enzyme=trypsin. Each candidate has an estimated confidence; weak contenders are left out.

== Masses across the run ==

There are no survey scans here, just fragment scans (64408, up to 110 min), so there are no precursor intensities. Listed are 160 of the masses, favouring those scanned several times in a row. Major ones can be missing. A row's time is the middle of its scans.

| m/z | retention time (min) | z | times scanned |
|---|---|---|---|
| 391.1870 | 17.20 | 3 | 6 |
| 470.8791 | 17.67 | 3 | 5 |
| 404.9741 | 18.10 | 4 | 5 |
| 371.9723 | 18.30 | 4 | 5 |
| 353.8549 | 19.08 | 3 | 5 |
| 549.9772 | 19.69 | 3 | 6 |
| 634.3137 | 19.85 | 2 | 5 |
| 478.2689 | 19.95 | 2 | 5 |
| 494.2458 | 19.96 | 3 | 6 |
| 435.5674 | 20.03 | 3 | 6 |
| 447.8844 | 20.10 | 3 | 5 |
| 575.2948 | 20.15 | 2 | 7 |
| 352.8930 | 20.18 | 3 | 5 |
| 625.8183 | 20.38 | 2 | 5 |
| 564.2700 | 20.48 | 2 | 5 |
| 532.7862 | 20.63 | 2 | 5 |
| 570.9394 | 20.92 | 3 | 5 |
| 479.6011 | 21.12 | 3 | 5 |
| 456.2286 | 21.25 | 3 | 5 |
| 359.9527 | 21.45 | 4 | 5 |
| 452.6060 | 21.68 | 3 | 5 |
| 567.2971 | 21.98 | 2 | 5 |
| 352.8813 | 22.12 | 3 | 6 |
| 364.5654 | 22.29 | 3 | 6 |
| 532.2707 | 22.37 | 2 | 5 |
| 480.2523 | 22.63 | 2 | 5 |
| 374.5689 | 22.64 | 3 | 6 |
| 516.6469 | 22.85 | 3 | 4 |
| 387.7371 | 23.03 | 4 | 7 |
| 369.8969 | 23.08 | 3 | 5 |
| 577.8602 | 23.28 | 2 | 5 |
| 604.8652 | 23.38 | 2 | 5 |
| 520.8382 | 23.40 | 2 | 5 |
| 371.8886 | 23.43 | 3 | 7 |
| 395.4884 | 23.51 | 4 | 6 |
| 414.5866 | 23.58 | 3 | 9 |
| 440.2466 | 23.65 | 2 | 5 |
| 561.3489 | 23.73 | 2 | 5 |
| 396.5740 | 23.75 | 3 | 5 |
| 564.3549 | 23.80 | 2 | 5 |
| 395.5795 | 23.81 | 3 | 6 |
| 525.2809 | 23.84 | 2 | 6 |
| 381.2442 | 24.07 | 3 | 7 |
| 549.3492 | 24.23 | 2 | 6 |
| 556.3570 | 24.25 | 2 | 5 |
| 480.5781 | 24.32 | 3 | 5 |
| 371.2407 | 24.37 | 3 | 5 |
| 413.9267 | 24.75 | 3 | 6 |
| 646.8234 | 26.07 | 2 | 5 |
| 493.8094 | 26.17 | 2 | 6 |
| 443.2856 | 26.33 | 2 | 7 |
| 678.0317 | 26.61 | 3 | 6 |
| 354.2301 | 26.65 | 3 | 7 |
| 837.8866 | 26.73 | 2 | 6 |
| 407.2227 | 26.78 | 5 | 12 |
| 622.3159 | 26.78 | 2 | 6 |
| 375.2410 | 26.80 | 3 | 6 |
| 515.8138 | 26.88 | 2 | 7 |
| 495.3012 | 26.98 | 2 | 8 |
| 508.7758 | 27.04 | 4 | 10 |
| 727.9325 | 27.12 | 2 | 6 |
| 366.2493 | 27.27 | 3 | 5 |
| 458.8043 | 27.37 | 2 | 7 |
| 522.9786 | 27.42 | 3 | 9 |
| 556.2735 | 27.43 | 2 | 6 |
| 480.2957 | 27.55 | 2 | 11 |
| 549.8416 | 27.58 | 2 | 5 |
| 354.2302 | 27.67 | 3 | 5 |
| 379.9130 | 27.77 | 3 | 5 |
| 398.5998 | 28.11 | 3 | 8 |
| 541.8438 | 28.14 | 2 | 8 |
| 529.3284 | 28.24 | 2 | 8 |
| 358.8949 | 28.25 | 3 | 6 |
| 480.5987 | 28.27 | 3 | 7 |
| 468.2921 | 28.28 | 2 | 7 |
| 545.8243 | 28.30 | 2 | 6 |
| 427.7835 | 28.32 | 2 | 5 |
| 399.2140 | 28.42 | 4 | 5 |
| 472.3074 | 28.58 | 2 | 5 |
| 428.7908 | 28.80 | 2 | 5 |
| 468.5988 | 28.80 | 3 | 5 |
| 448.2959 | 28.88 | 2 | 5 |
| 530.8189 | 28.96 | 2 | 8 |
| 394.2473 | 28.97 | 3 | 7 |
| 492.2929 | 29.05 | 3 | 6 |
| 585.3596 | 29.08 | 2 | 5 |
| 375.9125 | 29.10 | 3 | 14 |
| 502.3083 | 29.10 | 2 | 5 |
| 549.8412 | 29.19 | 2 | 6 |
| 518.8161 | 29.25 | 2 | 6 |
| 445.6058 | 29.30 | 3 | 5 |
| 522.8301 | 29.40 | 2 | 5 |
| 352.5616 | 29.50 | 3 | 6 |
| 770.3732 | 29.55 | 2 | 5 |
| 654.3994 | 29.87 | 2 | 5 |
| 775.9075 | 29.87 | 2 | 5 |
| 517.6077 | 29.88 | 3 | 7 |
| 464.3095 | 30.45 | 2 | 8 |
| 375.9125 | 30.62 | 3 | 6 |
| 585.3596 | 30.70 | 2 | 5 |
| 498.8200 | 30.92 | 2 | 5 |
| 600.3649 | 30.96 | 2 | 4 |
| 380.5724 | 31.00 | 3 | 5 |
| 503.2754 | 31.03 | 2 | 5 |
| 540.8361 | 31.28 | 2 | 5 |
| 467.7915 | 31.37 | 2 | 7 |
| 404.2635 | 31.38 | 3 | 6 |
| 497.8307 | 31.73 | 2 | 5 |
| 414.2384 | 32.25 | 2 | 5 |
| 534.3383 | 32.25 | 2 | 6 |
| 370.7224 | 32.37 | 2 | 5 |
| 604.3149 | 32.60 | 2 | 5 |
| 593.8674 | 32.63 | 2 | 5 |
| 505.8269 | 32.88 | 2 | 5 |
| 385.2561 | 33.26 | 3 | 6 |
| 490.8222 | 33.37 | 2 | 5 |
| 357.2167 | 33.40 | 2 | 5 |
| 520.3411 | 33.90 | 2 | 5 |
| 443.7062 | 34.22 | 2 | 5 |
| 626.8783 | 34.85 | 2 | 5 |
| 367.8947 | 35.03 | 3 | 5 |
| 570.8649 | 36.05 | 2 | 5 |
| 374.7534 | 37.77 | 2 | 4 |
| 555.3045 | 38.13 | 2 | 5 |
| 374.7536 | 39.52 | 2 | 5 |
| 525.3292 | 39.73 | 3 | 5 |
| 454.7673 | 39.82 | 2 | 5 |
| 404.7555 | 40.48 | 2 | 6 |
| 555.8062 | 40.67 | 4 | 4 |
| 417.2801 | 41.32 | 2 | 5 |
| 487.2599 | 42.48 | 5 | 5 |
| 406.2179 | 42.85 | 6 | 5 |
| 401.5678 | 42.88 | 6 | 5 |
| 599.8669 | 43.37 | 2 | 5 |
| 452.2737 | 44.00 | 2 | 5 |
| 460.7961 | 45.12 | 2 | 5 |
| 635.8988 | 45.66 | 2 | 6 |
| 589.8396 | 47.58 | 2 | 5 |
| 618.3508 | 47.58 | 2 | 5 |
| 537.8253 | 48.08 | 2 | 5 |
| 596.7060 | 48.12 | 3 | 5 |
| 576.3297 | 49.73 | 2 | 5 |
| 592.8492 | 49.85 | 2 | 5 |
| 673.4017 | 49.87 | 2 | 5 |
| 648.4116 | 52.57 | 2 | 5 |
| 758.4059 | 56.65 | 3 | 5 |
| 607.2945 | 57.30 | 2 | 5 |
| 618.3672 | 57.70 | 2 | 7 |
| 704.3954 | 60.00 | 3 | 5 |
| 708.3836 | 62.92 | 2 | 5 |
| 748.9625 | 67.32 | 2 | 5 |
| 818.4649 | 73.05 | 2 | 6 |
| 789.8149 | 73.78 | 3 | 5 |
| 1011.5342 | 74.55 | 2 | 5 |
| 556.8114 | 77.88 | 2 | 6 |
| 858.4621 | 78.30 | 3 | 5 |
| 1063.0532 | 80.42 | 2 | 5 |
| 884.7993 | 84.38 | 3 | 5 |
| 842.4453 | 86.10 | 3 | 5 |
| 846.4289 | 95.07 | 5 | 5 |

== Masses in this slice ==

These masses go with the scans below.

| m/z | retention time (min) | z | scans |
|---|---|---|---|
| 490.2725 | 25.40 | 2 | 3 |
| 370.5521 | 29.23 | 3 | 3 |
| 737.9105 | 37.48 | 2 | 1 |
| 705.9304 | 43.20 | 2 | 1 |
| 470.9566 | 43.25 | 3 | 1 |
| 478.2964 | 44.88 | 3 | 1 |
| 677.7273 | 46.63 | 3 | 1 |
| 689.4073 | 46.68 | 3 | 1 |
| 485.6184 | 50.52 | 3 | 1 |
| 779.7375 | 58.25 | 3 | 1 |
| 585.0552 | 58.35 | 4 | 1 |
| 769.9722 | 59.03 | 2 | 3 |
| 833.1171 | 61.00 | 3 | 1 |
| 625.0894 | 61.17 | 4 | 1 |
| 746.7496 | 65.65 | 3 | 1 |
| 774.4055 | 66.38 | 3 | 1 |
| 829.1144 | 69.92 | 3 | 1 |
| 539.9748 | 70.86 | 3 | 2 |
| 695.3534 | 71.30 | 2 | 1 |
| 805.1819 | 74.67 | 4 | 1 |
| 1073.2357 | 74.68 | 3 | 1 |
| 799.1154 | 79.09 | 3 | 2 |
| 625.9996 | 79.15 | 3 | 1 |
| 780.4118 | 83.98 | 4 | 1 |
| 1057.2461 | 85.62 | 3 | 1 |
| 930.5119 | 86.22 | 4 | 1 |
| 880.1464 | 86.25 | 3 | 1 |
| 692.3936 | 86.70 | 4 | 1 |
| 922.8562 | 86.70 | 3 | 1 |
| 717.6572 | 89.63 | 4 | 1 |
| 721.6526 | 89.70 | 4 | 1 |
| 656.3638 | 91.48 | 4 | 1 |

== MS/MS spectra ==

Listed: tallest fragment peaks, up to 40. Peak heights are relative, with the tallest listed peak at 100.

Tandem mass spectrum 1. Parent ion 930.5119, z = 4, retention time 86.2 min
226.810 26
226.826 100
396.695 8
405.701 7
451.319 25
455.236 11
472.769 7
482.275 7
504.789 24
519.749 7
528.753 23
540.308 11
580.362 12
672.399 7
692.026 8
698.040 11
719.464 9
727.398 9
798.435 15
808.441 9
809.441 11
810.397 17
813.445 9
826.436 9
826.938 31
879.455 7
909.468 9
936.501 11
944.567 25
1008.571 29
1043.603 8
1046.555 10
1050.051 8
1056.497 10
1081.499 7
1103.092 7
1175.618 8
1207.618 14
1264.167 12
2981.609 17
Fragment annotation: 451.319 is y(1); 504.789 is y(6)^2; 540.308 is y(7)^2; 580.362 is y(2); 727.398 is y(3); 798.435 is y(4); 879.455 is b(11)^2; 944.567 is y(6)-CH4SO; 1008.571 is y(6); 1050.051 is b(14)^2; 1056.497 is b(7); 1207.618 is b(17)^2; 1264.167 is b(18)^2
ID: [+304.2071]-AGTEM[+31.9898]VMPGDK[+304.2071]IEVSVELIAPIAM[+15.9949]EK[+304.2071] [25%]; else [+304.2071]-AGTEMVM[+31.9898]PGDK[+304.2071]IEVSVELIAPIAM[+15.9949]EK[+304.2071] [15%]
Localization is not certain.

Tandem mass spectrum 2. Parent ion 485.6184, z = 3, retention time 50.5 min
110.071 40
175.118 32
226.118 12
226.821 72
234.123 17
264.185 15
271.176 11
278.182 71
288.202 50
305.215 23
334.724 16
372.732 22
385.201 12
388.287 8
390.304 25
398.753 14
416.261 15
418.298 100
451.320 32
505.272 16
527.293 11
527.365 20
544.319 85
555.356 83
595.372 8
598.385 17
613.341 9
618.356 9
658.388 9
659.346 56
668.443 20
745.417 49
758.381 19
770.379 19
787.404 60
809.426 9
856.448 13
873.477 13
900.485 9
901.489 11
Fragment annotation: 110.071 is H immonium; 175.118 is y(1); 271.176 is y(2)-NH3; 278.182 is b(2)^2; 288.202 is y(2); 305.215 is intact tag; 334.724 is b(3)^2; 390.304 is a(1); 398.753 is b(4)^2; 416.261 is y(4); 418.298 is b(1); 527.293 is y(5)-NH3; 527.365 is a(2); 544.319 is y(5); 555.356 is b(2); 659.346 is y(6); 668.443 is b(3); 770.379 is y(7)-NH3; 787.404 is y(7); 900.485 is y(8)
ID: [+304.2071]-LHIQN[+0.9840]QGALR [98%]

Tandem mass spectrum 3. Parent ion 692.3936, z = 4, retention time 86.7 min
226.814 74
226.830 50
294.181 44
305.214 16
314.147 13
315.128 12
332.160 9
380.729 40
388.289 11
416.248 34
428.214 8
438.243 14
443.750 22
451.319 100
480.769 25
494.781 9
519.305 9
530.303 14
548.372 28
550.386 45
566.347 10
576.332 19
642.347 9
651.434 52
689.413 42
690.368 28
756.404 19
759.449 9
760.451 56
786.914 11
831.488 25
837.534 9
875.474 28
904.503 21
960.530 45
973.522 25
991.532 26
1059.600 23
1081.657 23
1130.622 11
Fragment annotation: 305.214 is intact tag; 314.147 is int QGQ; 315.128 is int GQE; 332.160 is int PFS; 428.214 is int EVAQ; 451.319 is y(1); 519.305 is b(2); 550.386 is y(2); 576.332 is b(3); 651.434 is y(3); 689.413 is b(4); 760.451 is b(5); 831.488 is b(6); 837.534 is y(5); 960.530 is b(7); 1059.600 is b(8); 1081.657 is y(7)
ID: [+304.2071]-VDGLAAEVAQGQEIPFSVTVK[+304.2071] [99%]

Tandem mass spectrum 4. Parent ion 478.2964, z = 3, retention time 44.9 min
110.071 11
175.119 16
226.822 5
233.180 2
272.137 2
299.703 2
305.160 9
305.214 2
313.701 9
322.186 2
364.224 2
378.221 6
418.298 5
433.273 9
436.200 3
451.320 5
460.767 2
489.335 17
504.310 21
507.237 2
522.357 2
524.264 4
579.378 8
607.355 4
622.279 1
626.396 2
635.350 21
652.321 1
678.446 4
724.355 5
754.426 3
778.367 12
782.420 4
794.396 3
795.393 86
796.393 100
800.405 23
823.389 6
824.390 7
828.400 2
Fragment annotation: 110.071 is H immonium; 305.214 is intact tag; 313.701 is b(3)^2; 378.221 is b(4)^2; 418.298 is b(1); 451.320 is y(1); 489.335 is b(2); 522.357 is y(2); 579.378 is y(3); 626.396 is b(3); 678.446 is y(4)
ID: [+304.2071]-LAHEVGAK[+304.2071] [99%]

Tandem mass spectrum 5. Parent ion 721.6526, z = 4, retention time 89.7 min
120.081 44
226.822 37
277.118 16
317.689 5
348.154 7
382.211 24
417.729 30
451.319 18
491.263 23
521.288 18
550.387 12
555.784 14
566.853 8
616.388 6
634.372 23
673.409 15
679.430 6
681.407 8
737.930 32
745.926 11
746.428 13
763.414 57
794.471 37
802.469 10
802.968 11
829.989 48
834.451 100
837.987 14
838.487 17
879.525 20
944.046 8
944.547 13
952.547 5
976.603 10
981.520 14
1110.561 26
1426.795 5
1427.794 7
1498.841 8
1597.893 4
Fragment annotation: no assignments
ID: no confident match

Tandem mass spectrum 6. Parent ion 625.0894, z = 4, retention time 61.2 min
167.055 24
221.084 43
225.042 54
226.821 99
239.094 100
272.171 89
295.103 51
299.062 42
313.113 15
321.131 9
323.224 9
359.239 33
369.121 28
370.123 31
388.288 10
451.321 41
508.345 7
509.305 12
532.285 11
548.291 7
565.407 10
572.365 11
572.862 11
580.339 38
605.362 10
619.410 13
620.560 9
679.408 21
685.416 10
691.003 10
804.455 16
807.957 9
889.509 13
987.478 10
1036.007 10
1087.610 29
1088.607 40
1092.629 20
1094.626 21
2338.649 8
Fragment annotation: 451.321 is y(1); 605.362 is b(3); 619.410 is y(3); 804.455 is b(5)
ID: [+304.2071]-TQAAQYIAANPGEVC[+57.0215]PAK[+304.2071] [60%]

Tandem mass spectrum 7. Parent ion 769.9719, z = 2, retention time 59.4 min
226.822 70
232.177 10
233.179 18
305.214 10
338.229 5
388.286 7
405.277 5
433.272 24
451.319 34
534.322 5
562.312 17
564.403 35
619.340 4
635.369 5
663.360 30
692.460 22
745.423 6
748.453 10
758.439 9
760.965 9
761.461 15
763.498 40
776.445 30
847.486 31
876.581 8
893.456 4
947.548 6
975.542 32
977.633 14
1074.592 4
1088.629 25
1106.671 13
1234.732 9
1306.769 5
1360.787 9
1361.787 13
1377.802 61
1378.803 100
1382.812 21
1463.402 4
Fragment annotation: 305.214 is intact tag; 405.277 is a(1); 433.272 is b(1); 451.319 is y(1); 534.322 is a(2); 562.312 is b(2); 564.403 is y(2); 635.369 is a(3); 663.360 is b(3); 692.460 is y(3); 748.453 is a(4); 758.439 is b(4)-H2O; 760.965 is prec-H2O^2; 761.461 is prec-NH3^2; 763.498 is y(4); 776.445 is b(4); 847.486 is b(5); 876.581 is y(5); 947.548 is a(6); 975.542 is b(6); 977.633 is y(6); 1088.629 is b(7); 1106.671 is y(7)
ID: [+304.2071]-QETIAQLK[+304.2071] [99%]

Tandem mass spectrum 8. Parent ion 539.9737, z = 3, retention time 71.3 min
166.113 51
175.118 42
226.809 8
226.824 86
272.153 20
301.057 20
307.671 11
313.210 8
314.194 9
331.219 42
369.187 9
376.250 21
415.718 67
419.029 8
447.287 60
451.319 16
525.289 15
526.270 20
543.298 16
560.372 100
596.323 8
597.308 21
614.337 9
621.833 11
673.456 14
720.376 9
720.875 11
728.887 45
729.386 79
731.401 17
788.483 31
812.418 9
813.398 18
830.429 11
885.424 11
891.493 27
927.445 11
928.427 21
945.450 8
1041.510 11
Fragment annotation: 166.113 is y(2)^2; 175.118 is y(1); 272.153 is y(4)^2; 307.671 is y(5)^2; 313.210 is y(2)-H2O; 314.194 is y(2)-NH3; 331.219 is y(2); 369.187 is int PDR; 376.250 is b(1); 415.718 is y(7)^2; 447.287 is b(2); 525.289 is y(4)-H2O; 526.270 is y(4)-NH3; 543.298 is y(4); 560.372 is b(3); 596.323 is y(5)-H2O; 597.308 is y(5)-NH3; 614.337 is y(5); 621.833 is y(11)^2; 673.456 is b(4); 788.483 is b(5); 812.418 is y(7)-H2O; 813.398 is y(7)-NH3; 830.429 is y(7); 891.493 is b(6); 927.445 is y(8)-H2O; 928.427 is y(8)-NH3; 945.450 is y(8); 1041.510 is y(9)-NH3
ID: [+304.2071]-AALIDCLAPDRR [99%]

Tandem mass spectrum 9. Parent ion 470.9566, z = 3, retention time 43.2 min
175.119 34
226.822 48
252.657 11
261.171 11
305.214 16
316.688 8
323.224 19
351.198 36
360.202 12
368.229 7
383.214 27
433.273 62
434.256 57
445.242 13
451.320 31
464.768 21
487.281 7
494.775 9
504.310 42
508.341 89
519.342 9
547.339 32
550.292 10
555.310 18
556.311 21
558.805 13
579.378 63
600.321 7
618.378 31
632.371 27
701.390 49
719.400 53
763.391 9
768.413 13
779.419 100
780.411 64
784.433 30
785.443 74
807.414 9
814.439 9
Fragment annotation: 305.214 is intact tag; 433.273 is b(1); 451.320 is y(1); 487.281 is b(2)-NH3; 504.310 is b(2); 508.341 is y(2); 579.378 is y(3); 632.371 is b(3); 701.390 is b(4)-H2O; 719.400 is b(4)
ID: [+304.2071]-QAQSLAGK[+304.2071] [99%]

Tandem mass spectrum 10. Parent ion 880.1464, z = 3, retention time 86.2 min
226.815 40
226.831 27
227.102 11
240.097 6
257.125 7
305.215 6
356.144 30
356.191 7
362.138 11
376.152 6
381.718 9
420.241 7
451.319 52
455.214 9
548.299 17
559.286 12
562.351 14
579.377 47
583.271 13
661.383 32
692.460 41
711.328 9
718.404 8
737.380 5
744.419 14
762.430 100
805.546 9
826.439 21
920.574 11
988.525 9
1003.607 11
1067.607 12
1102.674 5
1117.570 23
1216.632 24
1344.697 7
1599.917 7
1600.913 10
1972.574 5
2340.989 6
Fragment annotation: 227.102 is int PE; 257.125 is int QQ; 305.215 is intact tag; 356.144 is int PEE; 356.191 is int VQQ; 362.138 is int VM[+15.9949]D; 376.152 is int M[+15.9949]DL; 420.241 is b(1); 451.319 is y(1); 455.214 is int PEEV; 548.299 is b(3); 562.351 is y(2)-NH3; 579.377 is y(2); 583.271 is int PEEVQ; 661.383 is b(4); 692.460 is y(3); 711.328 is int PEEVQQ; 744.419 is b(5)-H2O; 762.430 is b(5); 805.546 is y(4); 920.574 is y(5); 988.525 is b(7); 1003.607 is y(6)-CH4SO; 1067.607 is y(6); 1102.674 is y(7)-CH4SO; 1117.570 is b(8); 1216.632 is b(9); 1344.697 is b(10)
ID: [+304.2071]-DGALTPEEVQQVM[+15.9949]DLLQK[+304.2071] [99%]

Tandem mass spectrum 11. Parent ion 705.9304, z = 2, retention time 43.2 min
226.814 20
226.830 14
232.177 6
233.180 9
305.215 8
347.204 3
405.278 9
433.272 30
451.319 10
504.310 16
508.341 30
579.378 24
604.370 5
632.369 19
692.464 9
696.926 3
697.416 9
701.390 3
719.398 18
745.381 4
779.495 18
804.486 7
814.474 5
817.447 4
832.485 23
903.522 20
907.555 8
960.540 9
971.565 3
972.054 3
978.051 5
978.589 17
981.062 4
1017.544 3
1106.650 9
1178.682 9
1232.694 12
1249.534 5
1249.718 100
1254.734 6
Same neutral mass as scan 9, in a different charge state and at about the same time. Shared peaks include scan 9's b(1), b(2), b(3), b(4), y(1), y(2) and y(3).
Fragment annotation: 305.215 is intact tag; 405.278 is a(1); 433.272 is b(1); 451.319 is y(1); 504.310 is b(2); 508.341 is y(2); 579.378 is y(3); 604.370 is a(3); 632.369 is b(3); 692.464 is y(4); 696.926 is prec-H2O^2; 697.416 is prec-NH3^2; 701.390 is b(4)-H2O; 719.398 is b(4); 779.495 is y(5); 804.486 is a(5); 814.474 is b(5)-H2O; 832.485 is b(5); 903.522 is b(6); 907.555 is y(6); 960.540 is b(7); 978.589 is y(7)
ID: [+304.2071]-QAQSLAGK[+304.2071] [99%]

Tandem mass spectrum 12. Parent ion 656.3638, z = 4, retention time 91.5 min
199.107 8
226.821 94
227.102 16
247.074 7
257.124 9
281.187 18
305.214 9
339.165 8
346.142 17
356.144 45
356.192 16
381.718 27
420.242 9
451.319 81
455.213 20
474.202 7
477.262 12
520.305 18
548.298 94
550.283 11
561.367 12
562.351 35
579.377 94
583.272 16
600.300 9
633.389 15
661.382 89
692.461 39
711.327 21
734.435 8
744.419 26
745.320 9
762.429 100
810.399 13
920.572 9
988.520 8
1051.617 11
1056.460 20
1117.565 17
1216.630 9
Against scan 10, the neutral mass is about 15.99 Da lighter. Recurring here: scan 10's b(5), b(7), b(8), b(9), y(1), y(2), y(3) and y(5). Moved by the same mass: scan 10's y(6) to 1051.617.
Fragment annotation: 199.107 is int TP; 227.102 is int PE; 247.074 is int MD; 257.124 is int QQ; 305.214 is intact tag; 346.142 is int VMD; 356.144 is int PEE; 356.192 is int VQQ; 420.242 is b(1); 451.319 is y(1); 455.213 is int PEEV; 474.202 is int QVMD; 477.262 is b(2); 520.305 is a(3); 548.298 is b(3); 561.367 is y(2)-H2O; 562.351 is y(2)-NH3; 579.377 is y(2); 583.272 is int PEEVQ; 633.389 is a(4); 661.382 is b(4); 692.461 is y(3); 711.327 is int PEEVQQ; 734.435 is a(5); 744.419 is b(5)-H2O; 762.429 is b(5); 920.572 is y(5); 988.520 is b(7); 1051.617 is y(6); 1117.565 is b(8); 1216.630 is b(9)
ID: [+304.2071]-DGALTPEEVQQVMDLLQK[+304.2071] [99%]

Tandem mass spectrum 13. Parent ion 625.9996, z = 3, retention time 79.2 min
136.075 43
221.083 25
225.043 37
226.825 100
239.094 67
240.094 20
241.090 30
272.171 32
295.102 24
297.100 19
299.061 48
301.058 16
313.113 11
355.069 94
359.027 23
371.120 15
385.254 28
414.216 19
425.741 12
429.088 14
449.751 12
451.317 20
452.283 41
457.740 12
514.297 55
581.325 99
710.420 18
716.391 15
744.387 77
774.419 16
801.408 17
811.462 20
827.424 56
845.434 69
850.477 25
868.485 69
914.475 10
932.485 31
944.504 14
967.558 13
Fragment annotation: 136.075 is Y immonium; 272.171 is y(2); 385.254 is y(3); 452.283 is b(1); 457.740 is y(8)-H2O^2; 514.297 is y(4); 581.325 is b(2); 710.420 is y(6)-CH4SO; 716.391 is a(3); 744.387 is b(3); 774.419 is y(6); 811.462 is y(7)-CH4SO; 827.424 is b(4)-H2O; 845.434 is b(4); 868.485 is y(8)-CH4SO; 914.475 is y(8)-H2O; 932.485 is y(8); 944.504 is b(5); 967.558 is y(9)-CH4SO
ID: [+304.2071]-FEYTVGTM[+15.9949]IELPR [99%]

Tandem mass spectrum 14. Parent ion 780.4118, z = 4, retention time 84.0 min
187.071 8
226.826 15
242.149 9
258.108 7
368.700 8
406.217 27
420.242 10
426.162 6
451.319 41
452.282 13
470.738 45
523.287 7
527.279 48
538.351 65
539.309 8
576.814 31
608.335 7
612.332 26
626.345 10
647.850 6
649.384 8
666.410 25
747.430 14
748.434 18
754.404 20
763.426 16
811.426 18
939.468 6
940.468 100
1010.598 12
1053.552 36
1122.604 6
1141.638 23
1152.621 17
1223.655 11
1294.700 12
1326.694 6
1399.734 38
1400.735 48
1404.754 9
Fragment annotation: 187.071 is int GE; 242.149 is int LQ; 258.108 is int QE; 451.319 is y(1); 452.282 is b(1); 538.351 is y(2); 539.309 is b(2); 608.335 is b(3)-H2O; 626.345 is b(3); 649.384 is y(3)-NH3; 666.410 is y(3); 754.404 is b(4); 763.426 is y(4)-NH3; 811.426 is b(5); 940.468 is b(6); 1053.552 is b(7); 1122.604 is y(7); 1152.621 is b(8); 1223.655 is b(9); 1294.700 is b(10); 1326.694 is y(9)
ID: [+304.2071]-FSSQGEIVAALQEQGFDNINQSK[+304.2071] [99%]

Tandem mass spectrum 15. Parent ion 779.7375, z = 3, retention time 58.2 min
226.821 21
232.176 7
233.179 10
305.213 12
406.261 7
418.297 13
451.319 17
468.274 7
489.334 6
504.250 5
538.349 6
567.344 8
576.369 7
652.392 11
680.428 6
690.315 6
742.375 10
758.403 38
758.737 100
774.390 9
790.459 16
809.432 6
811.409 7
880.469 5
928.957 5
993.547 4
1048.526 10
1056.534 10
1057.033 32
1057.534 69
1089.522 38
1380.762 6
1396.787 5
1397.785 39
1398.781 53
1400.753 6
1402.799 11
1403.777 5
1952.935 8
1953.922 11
Fragment annotation: 305.213 is intact tag; 418.297 is b(1); 451.319 is y(1); 489.334 is b(2); 538.349 is y(2); 576.369 is b(3); 652.392 is y(3); 758.403 is prec-CH4SO^3; 758.737 is prec-CH4SO^3 M+1; 790.459 is b(5)
ID: [+304.2071]-LASVDQFRDSM[+15.9949]DNSK[+304.2071] [90%]

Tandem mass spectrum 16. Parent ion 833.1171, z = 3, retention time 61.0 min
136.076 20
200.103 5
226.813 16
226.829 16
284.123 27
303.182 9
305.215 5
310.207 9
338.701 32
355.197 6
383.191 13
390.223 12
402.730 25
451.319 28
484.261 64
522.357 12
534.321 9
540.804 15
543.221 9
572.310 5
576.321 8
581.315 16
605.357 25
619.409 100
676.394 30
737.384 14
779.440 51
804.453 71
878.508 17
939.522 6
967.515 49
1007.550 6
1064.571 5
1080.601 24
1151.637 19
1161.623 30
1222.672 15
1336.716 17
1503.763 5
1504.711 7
Fragment annotation: 136.076 is Y immonium; 200.103 is int QA; 284.123 is int PGE; 305.215 is intact tag; 310.207 is y(3)^2; 383.191 is int PGEV; 390.223 is y(4)^2; 451.319 is y(1); 522.357 is y(2); 534.321 is b(2); 543.221 is int PGEVC[+57.0215]; 572.310 is y(8)-H2O^2; 581.315 is y(8)^2; 605.357 is b(3); 619.409 is y(3); 676.394 is b(4); 779.440 is y(4); 804.453 is b(5); 878.508 is y(5); 939.522 is a(6); 967.515 is b(6); 1007.550 is y(6); 1064.571 is y(7); 1080.601 is b(7); 1151.637 is b(8); 1161.623 is y(8); 1222.672 is b(9); 1336.716 is b(10)
ID: [+304.2071]-TQAAQYIAANPGEVC[+57.0215]PAK[+304.2071] [99%]

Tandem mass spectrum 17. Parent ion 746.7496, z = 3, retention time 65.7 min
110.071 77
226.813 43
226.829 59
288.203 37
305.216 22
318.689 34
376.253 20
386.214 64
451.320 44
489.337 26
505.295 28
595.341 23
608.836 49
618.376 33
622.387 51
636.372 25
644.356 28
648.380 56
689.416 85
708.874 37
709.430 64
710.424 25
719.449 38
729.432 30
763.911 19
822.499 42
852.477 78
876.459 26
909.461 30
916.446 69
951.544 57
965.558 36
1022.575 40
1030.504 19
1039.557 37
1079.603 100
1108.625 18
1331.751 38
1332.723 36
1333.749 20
Fragment annotation: 110.071 is H immonium; 305.216 is intact tag; 376.253 is b(1); 451.320 is y(1); 505.295 is b(2); 608.836 is b(8)^2; 618.376 is b(3); 622.387 is y(3); 644.356 is b(9)^2; 689.416 is b(4); 708.874 is b(10)^2; 822.499 is y(5); 852.477 is b(5); 951.544 is y(6); 965.558 is b(6); 1022.575 is y(7); 1079.603 is b(7)
ID: [+304.2071]-AELAYLNHAELSGNK[+304.2071] [99%]

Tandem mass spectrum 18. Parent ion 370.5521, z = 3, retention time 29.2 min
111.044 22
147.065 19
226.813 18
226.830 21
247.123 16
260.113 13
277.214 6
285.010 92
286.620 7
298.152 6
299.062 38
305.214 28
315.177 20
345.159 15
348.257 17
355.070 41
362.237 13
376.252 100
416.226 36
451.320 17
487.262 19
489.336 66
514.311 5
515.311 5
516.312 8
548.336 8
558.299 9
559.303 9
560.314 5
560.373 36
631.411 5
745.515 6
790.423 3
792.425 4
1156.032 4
Fragment annotation: no assignments
ID: none found

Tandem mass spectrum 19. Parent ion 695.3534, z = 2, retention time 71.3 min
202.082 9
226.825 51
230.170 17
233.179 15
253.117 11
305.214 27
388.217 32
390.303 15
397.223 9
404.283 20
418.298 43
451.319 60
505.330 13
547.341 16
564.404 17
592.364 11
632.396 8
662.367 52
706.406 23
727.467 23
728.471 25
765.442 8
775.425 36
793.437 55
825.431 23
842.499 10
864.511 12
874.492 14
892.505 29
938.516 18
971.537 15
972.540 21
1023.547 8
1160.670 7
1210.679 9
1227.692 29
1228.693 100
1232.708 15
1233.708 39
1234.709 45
Fragment annotation: 253.117 is y(2); 305.214 is intact tag; 404.283 is b(1); 505.330 is b(2); 592.364 is b(3); 706.406 is b(4); 765.442 is a(5); 775.425 is b(5)-H2O; 793.437 is b(5); 864.511 is a(6); 874.492 is b(6)-H2O; 892.505 is b(6); 1023.547 is b(7)
ID: [+304.2071]-VTSNSVMNSF [99%]

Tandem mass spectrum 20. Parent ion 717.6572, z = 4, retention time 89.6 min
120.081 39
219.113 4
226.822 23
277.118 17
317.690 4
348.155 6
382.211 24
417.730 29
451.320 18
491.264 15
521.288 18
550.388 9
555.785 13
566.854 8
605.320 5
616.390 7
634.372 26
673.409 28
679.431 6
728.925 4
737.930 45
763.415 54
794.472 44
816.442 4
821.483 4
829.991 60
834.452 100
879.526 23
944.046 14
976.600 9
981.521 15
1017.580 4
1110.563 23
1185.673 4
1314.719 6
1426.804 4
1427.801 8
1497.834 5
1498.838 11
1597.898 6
Fragment annotation: 120.081 is F immonium; 219.113 is int AF; 277.118 is int FE; 348.155 is int EAF; 451.320 is y(1); 521.288 is b(2); 550.388 is y(2); 566.854 is y(7)^2; 616.390 is y(8)^2; 634.372 is b(3); 673.409 is y(9)^2; 679.431 is y(3); 728.925 is y(10)-H2O^2; 737.930 is y(10)^2; 763.415 is b(4); 794.472 is y(11)^2; 816.442 is b(5)-H2O; 821.483 is y(12)-NH3^2; 829.991 is y(12)^2; 834.452 is b(5); 879.526 is y(13)^2; 944.046 is y(14)^2; 976.600 is y(6); 981.521 is b(6); 1017.580 is y(15)^2; 1110.563 is b(7)
ID: [+304.2071]-SELEAFEVALENVRPTVEVK[+304.2071] [99%]

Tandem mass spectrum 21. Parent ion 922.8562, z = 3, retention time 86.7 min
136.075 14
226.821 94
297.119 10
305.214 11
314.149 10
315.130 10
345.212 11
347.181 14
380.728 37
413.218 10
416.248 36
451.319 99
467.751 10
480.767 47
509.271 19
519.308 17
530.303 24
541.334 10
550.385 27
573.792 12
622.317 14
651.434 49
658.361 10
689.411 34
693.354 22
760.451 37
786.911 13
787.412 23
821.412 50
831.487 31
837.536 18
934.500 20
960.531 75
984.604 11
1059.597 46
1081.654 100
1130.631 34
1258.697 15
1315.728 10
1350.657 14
The same neutral mass as scan 3, at another charge and at about the same time. Shared peaks include scan 3's b(6), b(7), b(8), y(1), y(2), y(3), y(5) and y(7).
Fragment annotation: 297.119 is int GQE-H2O; 305.214 is intact tag; 315.130 is int GQE; 451.319 is y(1); 519.308 is b(2); 541.334 is y(7)^2; 550.385 is y(2); 651.434 is y(3); 689.411 is b(4); 760.451 is b(5); 831.487 is b(6); 837.536 is y(5); 960.531 is b(7); 984.604 is y(6); 1059.597 is b(8); 1081.654 is y(7); 1130.631 is b(9); 1258.697 is b(10)
ID: [+304.2071]-VDGLAAEVAQGQEIPFSVTVK[+304.2071] [99%]

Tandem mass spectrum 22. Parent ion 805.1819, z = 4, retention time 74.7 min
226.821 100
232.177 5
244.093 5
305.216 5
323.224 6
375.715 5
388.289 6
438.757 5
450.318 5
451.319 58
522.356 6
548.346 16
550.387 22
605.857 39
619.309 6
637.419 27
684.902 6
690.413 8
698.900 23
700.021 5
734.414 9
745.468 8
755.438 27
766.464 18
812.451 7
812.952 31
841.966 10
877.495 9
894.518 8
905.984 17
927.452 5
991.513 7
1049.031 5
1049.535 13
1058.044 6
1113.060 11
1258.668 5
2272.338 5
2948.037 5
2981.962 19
Fragment annotation: 244.093 is int DQ; 305.216 is intact tag; 438.757 is y(5)-H2O^2; 451.319 is y(1); 548.346 is b(4)^2; 550.387 is y(2); 605.857 is b(5)^2; 637.419 is y(3); 698.900 is b(6)^2; 755.438 is b(7)^2; 766.464 is y(4); 812.952 is b(8)^2; 877.495 is y(5)-NH3; 894.518 is y(5); 905.984 is b(10)^2; 991.513 is b(12)^2; 1049.031 is b(13)^2; 1049.535 is b(13)^2 M+1; 1113.060 is b(14)^2
ID: [+304.2071]-MK[+304.2071]NIDWLDGEGNDQVQESVK[+304.2071] [99%]

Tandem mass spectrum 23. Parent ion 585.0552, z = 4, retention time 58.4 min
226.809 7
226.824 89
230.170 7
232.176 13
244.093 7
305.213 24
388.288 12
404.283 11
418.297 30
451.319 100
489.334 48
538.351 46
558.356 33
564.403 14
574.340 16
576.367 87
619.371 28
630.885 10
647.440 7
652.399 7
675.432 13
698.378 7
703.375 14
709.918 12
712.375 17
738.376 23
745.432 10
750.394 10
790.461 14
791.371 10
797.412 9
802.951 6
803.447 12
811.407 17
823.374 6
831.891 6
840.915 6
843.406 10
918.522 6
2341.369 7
Same neutral mass as scan 15, at another charge and at about the same time. Shared peaks include scan 15's b(1), b(2), b(3), b(5), y(1), y(2) and y(3).
Fragment annotation: 244.093 is int DQ; 305.213 is intact tag; 418.297 is b(1); 451.319 is y(1); 489.334 is b(2); 538.351 is y(2); 558.356 is b(3)-H2O; 576.367 is b(3); 647.440 is a(4); 652.399 is y(3); 675.432 is b(4); 703.375 is b(10)-H2O^2; 712.375 is b(10)^2; 750.394 is y(4)-NH3; 790.461 is b(5); 823.374 is y(11)-NH3^2; 831.891 is y(11)^2; 843.406 is b(12)^2; 918.522 is b(6)
ID: [+304.2071]-LASVDQFRDSM[+15.9949]DNSK[+304.2071] [99%]

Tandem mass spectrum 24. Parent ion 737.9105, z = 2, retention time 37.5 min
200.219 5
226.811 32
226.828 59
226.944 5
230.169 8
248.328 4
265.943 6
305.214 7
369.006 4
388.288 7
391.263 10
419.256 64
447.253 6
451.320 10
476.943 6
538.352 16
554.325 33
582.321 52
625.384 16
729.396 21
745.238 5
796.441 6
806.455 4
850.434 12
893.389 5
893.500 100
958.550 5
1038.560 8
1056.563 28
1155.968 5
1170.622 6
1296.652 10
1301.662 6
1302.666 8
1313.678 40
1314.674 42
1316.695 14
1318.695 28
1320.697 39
Fragment annotation: 305.214 is intact tag; 391.263 is a(1); 419.256 is b(1); 447.253 is y(6)^2; 451.320 is y(1); 538.352 is y(2); 554.325 is a(2); 582.321 is b(2); 625.384 is y(3); 729.396 is prec-NH3^2; 796.441 is y(5); 850.434 is b(5); 893.500 is y(6); 1038.560 is y(7)-H2O; 1056.563 is y(7)
ID: [+304.2071]-NYPGNSSK[+304.2071] [99%]

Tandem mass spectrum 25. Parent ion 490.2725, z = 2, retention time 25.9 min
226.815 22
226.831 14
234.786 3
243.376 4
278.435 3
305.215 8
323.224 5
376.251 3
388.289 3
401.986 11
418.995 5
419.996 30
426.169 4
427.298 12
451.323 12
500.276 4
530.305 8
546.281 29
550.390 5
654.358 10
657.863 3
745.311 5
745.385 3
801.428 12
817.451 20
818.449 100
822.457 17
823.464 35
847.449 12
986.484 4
Fragment annotation: no assignments
ID: no peptide assigned

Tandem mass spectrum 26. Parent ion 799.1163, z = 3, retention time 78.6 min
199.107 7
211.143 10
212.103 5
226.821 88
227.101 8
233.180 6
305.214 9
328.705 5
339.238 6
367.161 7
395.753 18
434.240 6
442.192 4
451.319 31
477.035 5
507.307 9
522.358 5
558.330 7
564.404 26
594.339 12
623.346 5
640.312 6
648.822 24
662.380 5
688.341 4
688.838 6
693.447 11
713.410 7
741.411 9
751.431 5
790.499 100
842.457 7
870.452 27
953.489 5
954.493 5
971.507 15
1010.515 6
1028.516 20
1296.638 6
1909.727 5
Fragment annotation: 199.107 is int PE-CO; 211.143 is int PL; 212.103 is int PN; 227.101 is int PE; 305.214 is intact tag; 395.753 is y(4)^2; 451.319 is y(1); 507.307 is b(2); 564.404 is y(2); 594.339 is b(3); 693.447 is y(3); 713.410 is a(4); 741.411 is b(4); 790.499 is y(4); 842.457 is a(5); 870.452 is b(5); 953.489 is b(6)-H2O; 954.493 is b(6)-H2O M+1; 971.507 is b(6); 1010.515 is b(7)-H2O; 1028.516 is b(7); 1296.638 is b(10)
ID: [+304.2071]-TTSFETGPNGPLVPELK[+304.2071] [99%]

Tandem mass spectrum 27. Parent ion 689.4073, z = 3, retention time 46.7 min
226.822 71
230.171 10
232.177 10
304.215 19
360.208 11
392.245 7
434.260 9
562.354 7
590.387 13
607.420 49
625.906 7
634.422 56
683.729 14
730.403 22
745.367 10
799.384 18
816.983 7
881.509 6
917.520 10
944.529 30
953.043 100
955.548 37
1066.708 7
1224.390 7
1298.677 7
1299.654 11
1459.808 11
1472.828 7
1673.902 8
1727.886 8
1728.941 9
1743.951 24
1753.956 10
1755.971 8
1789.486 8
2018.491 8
Fragment annotation: 304.215 is y(2)^2; 434.260 is b(1); 590.387 is y(2)-NH3; 607.420 is y(2); 625.906 is y(5)-NH3^2; 634.422 is y(5)^2; 683.729 is prec-NH3^3; 730.403 is b(7)^2; 799.384 is b(4); 816.983 is y(8)^2; 1459.808 is b(7)
ID: [+304.2071]-EYSDLK[+304.2071]DK[+304.2071]R [35%]

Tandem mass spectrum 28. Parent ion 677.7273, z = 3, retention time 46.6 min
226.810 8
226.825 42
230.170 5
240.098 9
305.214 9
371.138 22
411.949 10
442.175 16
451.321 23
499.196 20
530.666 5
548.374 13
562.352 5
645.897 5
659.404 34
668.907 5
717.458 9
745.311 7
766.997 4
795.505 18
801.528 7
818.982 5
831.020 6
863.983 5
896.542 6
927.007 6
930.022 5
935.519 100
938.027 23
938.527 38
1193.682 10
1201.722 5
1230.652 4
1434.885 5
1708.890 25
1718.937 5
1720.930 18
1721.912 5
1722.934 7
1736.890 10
Fragment annotation: no assignments
ID: no reliable match

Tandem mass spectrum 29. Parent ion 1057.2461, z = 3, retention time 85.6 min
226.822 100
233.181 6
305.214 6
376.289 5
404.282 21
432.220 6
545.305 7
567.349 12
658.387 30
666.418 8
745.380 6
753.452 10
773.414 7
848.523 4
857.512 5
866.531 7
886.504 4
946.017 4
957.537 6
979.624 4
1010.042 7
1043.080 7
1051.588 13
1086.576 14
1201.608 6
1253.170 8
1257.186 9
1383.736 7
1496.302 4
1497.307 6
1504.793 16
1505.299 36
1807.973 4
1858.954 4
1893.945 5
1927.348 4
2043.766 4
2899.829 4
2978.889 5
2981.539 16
Fragment annotation: 305.214 is intact tag; 376.289 is a(1); 404.282 is b(1); 432.220 is y(3); 545.305 is y(4); 567.349 is b(2); 658.387 is y(5); 666.418 is b(3); 753.452 is b(4); 773.414 is y(6); 848.523 is b(5)-H2O; 866.531 is b(5); 886.504 is y(7); 957.537 is y(8); 979.624 is b(6); 1010.042 is y(14)^2; 1051.588 is prec-NH3^3; 1086.576 is y(9); 1201.608 is y(10); 1383.736 is y(21)^2
ID: [+304.2071]-VYVSILGDEK[+304.2071]QQDEALDLLQER [99%]

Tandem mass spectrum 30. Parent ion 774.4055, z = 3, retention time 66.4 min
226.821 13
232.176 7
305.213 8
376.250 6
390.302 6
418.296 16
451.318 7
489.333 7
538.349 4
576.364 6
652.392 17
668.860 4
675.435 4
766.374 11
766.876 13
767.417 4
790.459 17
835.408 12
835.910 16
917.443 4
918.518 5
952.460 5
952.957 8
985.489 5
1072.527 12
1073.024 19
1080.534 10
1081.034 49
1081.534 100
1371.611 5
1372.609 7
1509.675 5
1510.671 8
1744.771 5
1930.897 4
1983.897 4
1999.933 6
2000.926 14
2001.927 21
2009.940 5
Relative to scan 15, the neutral mass is about 16.00 Da lighter. Shared peaks include that scan's b(1), b(2), b(3), b(5), y(1), y(2) and y(3).
Fragment annotation: 305.213 is intact tag; 390.302 is a(1); 418.296 is b(1); 451.318 is y(1); 489.333 is b(2); 538.349 is y(2); 576.364 is b(3); 652.392 is y(3); 668.860 is b(9)^2; 675.435 is b(4); 766.374 is y(10)^2; 766.876 is y(10)^2 M+1; 767.417 is y(4); 790.459 is b(5); 835.408 is b(12)^2; 835.910 is b(12)^2 M+1; 918.518 is b(6); 952.460 is y(14)^2; 952.957 is y(14)^2 M+1; 985.489 is y(6)
ID: [+304.2071]-LASVDQFRDSMDNSK[+304.2071] [80%]; else [+304.2071]-LASVDQFRDAM[+15.9949]DNSK[+304.2071] [20%]
Different peptides fit this precursor.

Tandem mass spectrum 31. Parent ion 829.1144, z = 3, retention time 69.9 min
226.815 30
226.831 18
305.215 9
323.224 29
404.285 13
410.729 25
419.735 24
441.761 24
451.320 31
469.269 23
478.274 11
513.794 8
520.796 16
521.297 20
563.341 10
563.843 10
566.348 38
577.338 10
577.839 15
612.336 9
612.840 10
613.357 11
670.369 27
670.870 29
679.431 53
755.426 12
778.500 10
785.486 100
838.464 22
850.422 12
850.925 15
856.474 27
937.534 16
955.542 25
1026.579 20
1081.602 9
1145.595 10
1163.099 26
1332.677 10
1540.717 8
Fragment annotation: 305.215 is intact tag; 404.285 is b(1); 451.320 is y(1); 566.348 is y(2); 679.431 is y(3); 755.426 is b(4); 778.500 is y(4); 838.464 is b(5)-H2O; 856.474 is b(5); 937.534 is b(6)-H2O; 955.542 is b(6); 1026.579 is b(7); 1081.602 is y(7)
ID: [+304.2071]-VYSTTVAQSYSDTVIDK[+304.2071] [99%]

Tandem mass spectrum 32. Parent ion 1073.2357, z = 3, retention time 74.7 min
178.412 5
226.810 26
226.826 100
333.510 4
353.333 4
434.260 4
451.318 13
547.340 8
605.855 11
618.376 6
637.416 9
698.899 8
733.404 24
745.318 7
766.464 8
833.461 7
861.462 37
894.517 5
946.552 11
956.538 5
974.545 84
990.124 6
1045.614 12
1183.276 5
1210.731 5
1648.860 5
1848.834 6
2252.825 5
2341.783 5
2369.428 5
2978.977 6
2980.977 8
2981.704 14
The same neutral mass as scan 22, at another charge and at about the same time. Shared peaks include scan 22's b(5)^2, b(6)^2, y(1), y(3), y(4) and y(5).
Fragment annotation: 451.318 is y(1); 605.855 is b(5)^2; 637.416 is y(3); 698.899 is b(6)^2; 766.464 is y(4); 894.517 is y(5); 1210.731 is b(5)
ID: [+304.2071]-MK[+304.2071]NIDWLDGEGNDQVQESVK[+304.2071] [90%]

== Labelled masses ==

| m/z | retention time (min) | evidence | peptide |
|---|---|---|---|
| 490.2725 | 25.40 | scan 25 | unknown |
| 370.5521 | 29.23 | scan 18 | unknown |
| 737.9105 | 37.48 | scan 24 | [+304.2071]-NYPGNSSK[+304.2071] |
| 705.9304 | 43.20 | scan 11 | [+304.2071]-QAQSLAGK[+304.2071] |
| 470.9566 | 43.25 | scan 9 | [+304.2071]-QAQSLAGK[+304.2071] |
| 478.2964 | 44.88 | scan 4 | [+304.2071]-LAHEVGAK[+304.2071] |
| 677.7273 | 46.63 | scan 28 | unknown |
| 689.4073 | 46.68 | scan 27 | [+304.2071]-EYSDLK[+304.2071]DK[+304.2071]R (only a guess) |
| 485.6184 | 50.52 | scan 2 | [+304.2071]-LHIQN[+0.9840]QGALR |
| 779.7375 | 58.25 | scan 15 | [+304.2071]-LASVDQFRDSM[+15.9949]DNSK[+304.2071] |
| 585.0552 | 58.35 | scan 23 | [+304.2071]-LASVDQFRDSM[+15.9949]DNSK[+304.2071] |
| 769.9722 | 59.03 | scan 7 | [+304.2071]-QETIAQLK[+304.2071] |
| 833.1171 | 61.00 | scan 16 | [+304.2071]-TQAAQYIAANPGEVC[+57.0215]PAK[+304.2071] |
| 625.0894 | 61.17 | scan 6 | [+304.2071]-TQAAQYIAANPGEVC[+57.0215]PAK[+304.2071] (uncertain) |
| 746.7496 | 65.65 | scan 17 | [+304.2071]-AELAYLNHAELSGNK[+304.2071] |
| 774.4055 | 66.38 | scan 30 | [+304.2071]-LASVDQFRDSMDNSK[+304.2071] (uncertain) |
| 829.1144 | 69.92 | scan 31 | [+304.2071]-VYSTTVAQSYSDTVIDK[+304.2071] |
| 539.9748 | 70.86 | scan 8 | [+304.2071]-AALIDCLAPDRR |
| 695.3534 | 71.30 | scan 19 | [+304.2071]-VTSNSVMNSF |
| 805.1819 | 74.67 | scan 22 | [+304.2071]-MK[+304.2071]NIDWLDGEGNDQVQESVK[+304.2071] |
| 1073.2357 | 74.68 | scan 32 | [+304.2071]-MK[+304.2071]NIDWLDGEGNDQVQESVK[+304.2071] |
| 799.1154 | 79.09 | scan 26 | [+304.2071]-TTSFETGPNGPLVPELK[+304.2071] |
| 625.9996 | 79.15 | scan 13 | [+304.2071]-FEYTVGTM[+15.9949]IELPR |
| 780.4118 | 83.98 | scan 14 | [+304.2071]-FSSQGEIVAALQEQGFDNINQSK[+304.2071] |
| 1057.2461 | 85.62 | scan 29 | [+304.2071]-VYVSILGDEK[+304.2071]QQDEALDLLQER |
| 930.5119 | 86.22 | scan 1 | [+304.2071]-AGTEM[+31.9898]VMPGDK[+304.2071]IEVSVELIAPIAM[+15.9949]EK[+304.2071] (only a guess) |
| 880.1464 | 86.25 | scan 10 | [+304.2071]-DGALTPEEVQQVM[+15.9949]DLLQK[+304.2071] |
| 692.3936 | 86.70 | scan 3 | [+304.2071]-VDGLAAEVAQGQEIPFSVTVK[+304.2071] |
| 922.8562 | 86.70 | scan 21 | [+304.2071]-VDGLAAEVAQGQEIPFSVTVK[+304.2071] |
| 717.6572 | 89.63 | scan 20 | [+304.2071]-SELEAFEVALENVRPTVEVK[+304.2071] |
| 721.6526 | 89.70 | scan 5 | unknown |
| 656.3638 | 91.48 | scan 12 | [+304.2071]-DGALTPEEVQQVMDLLQK[+304.2071] |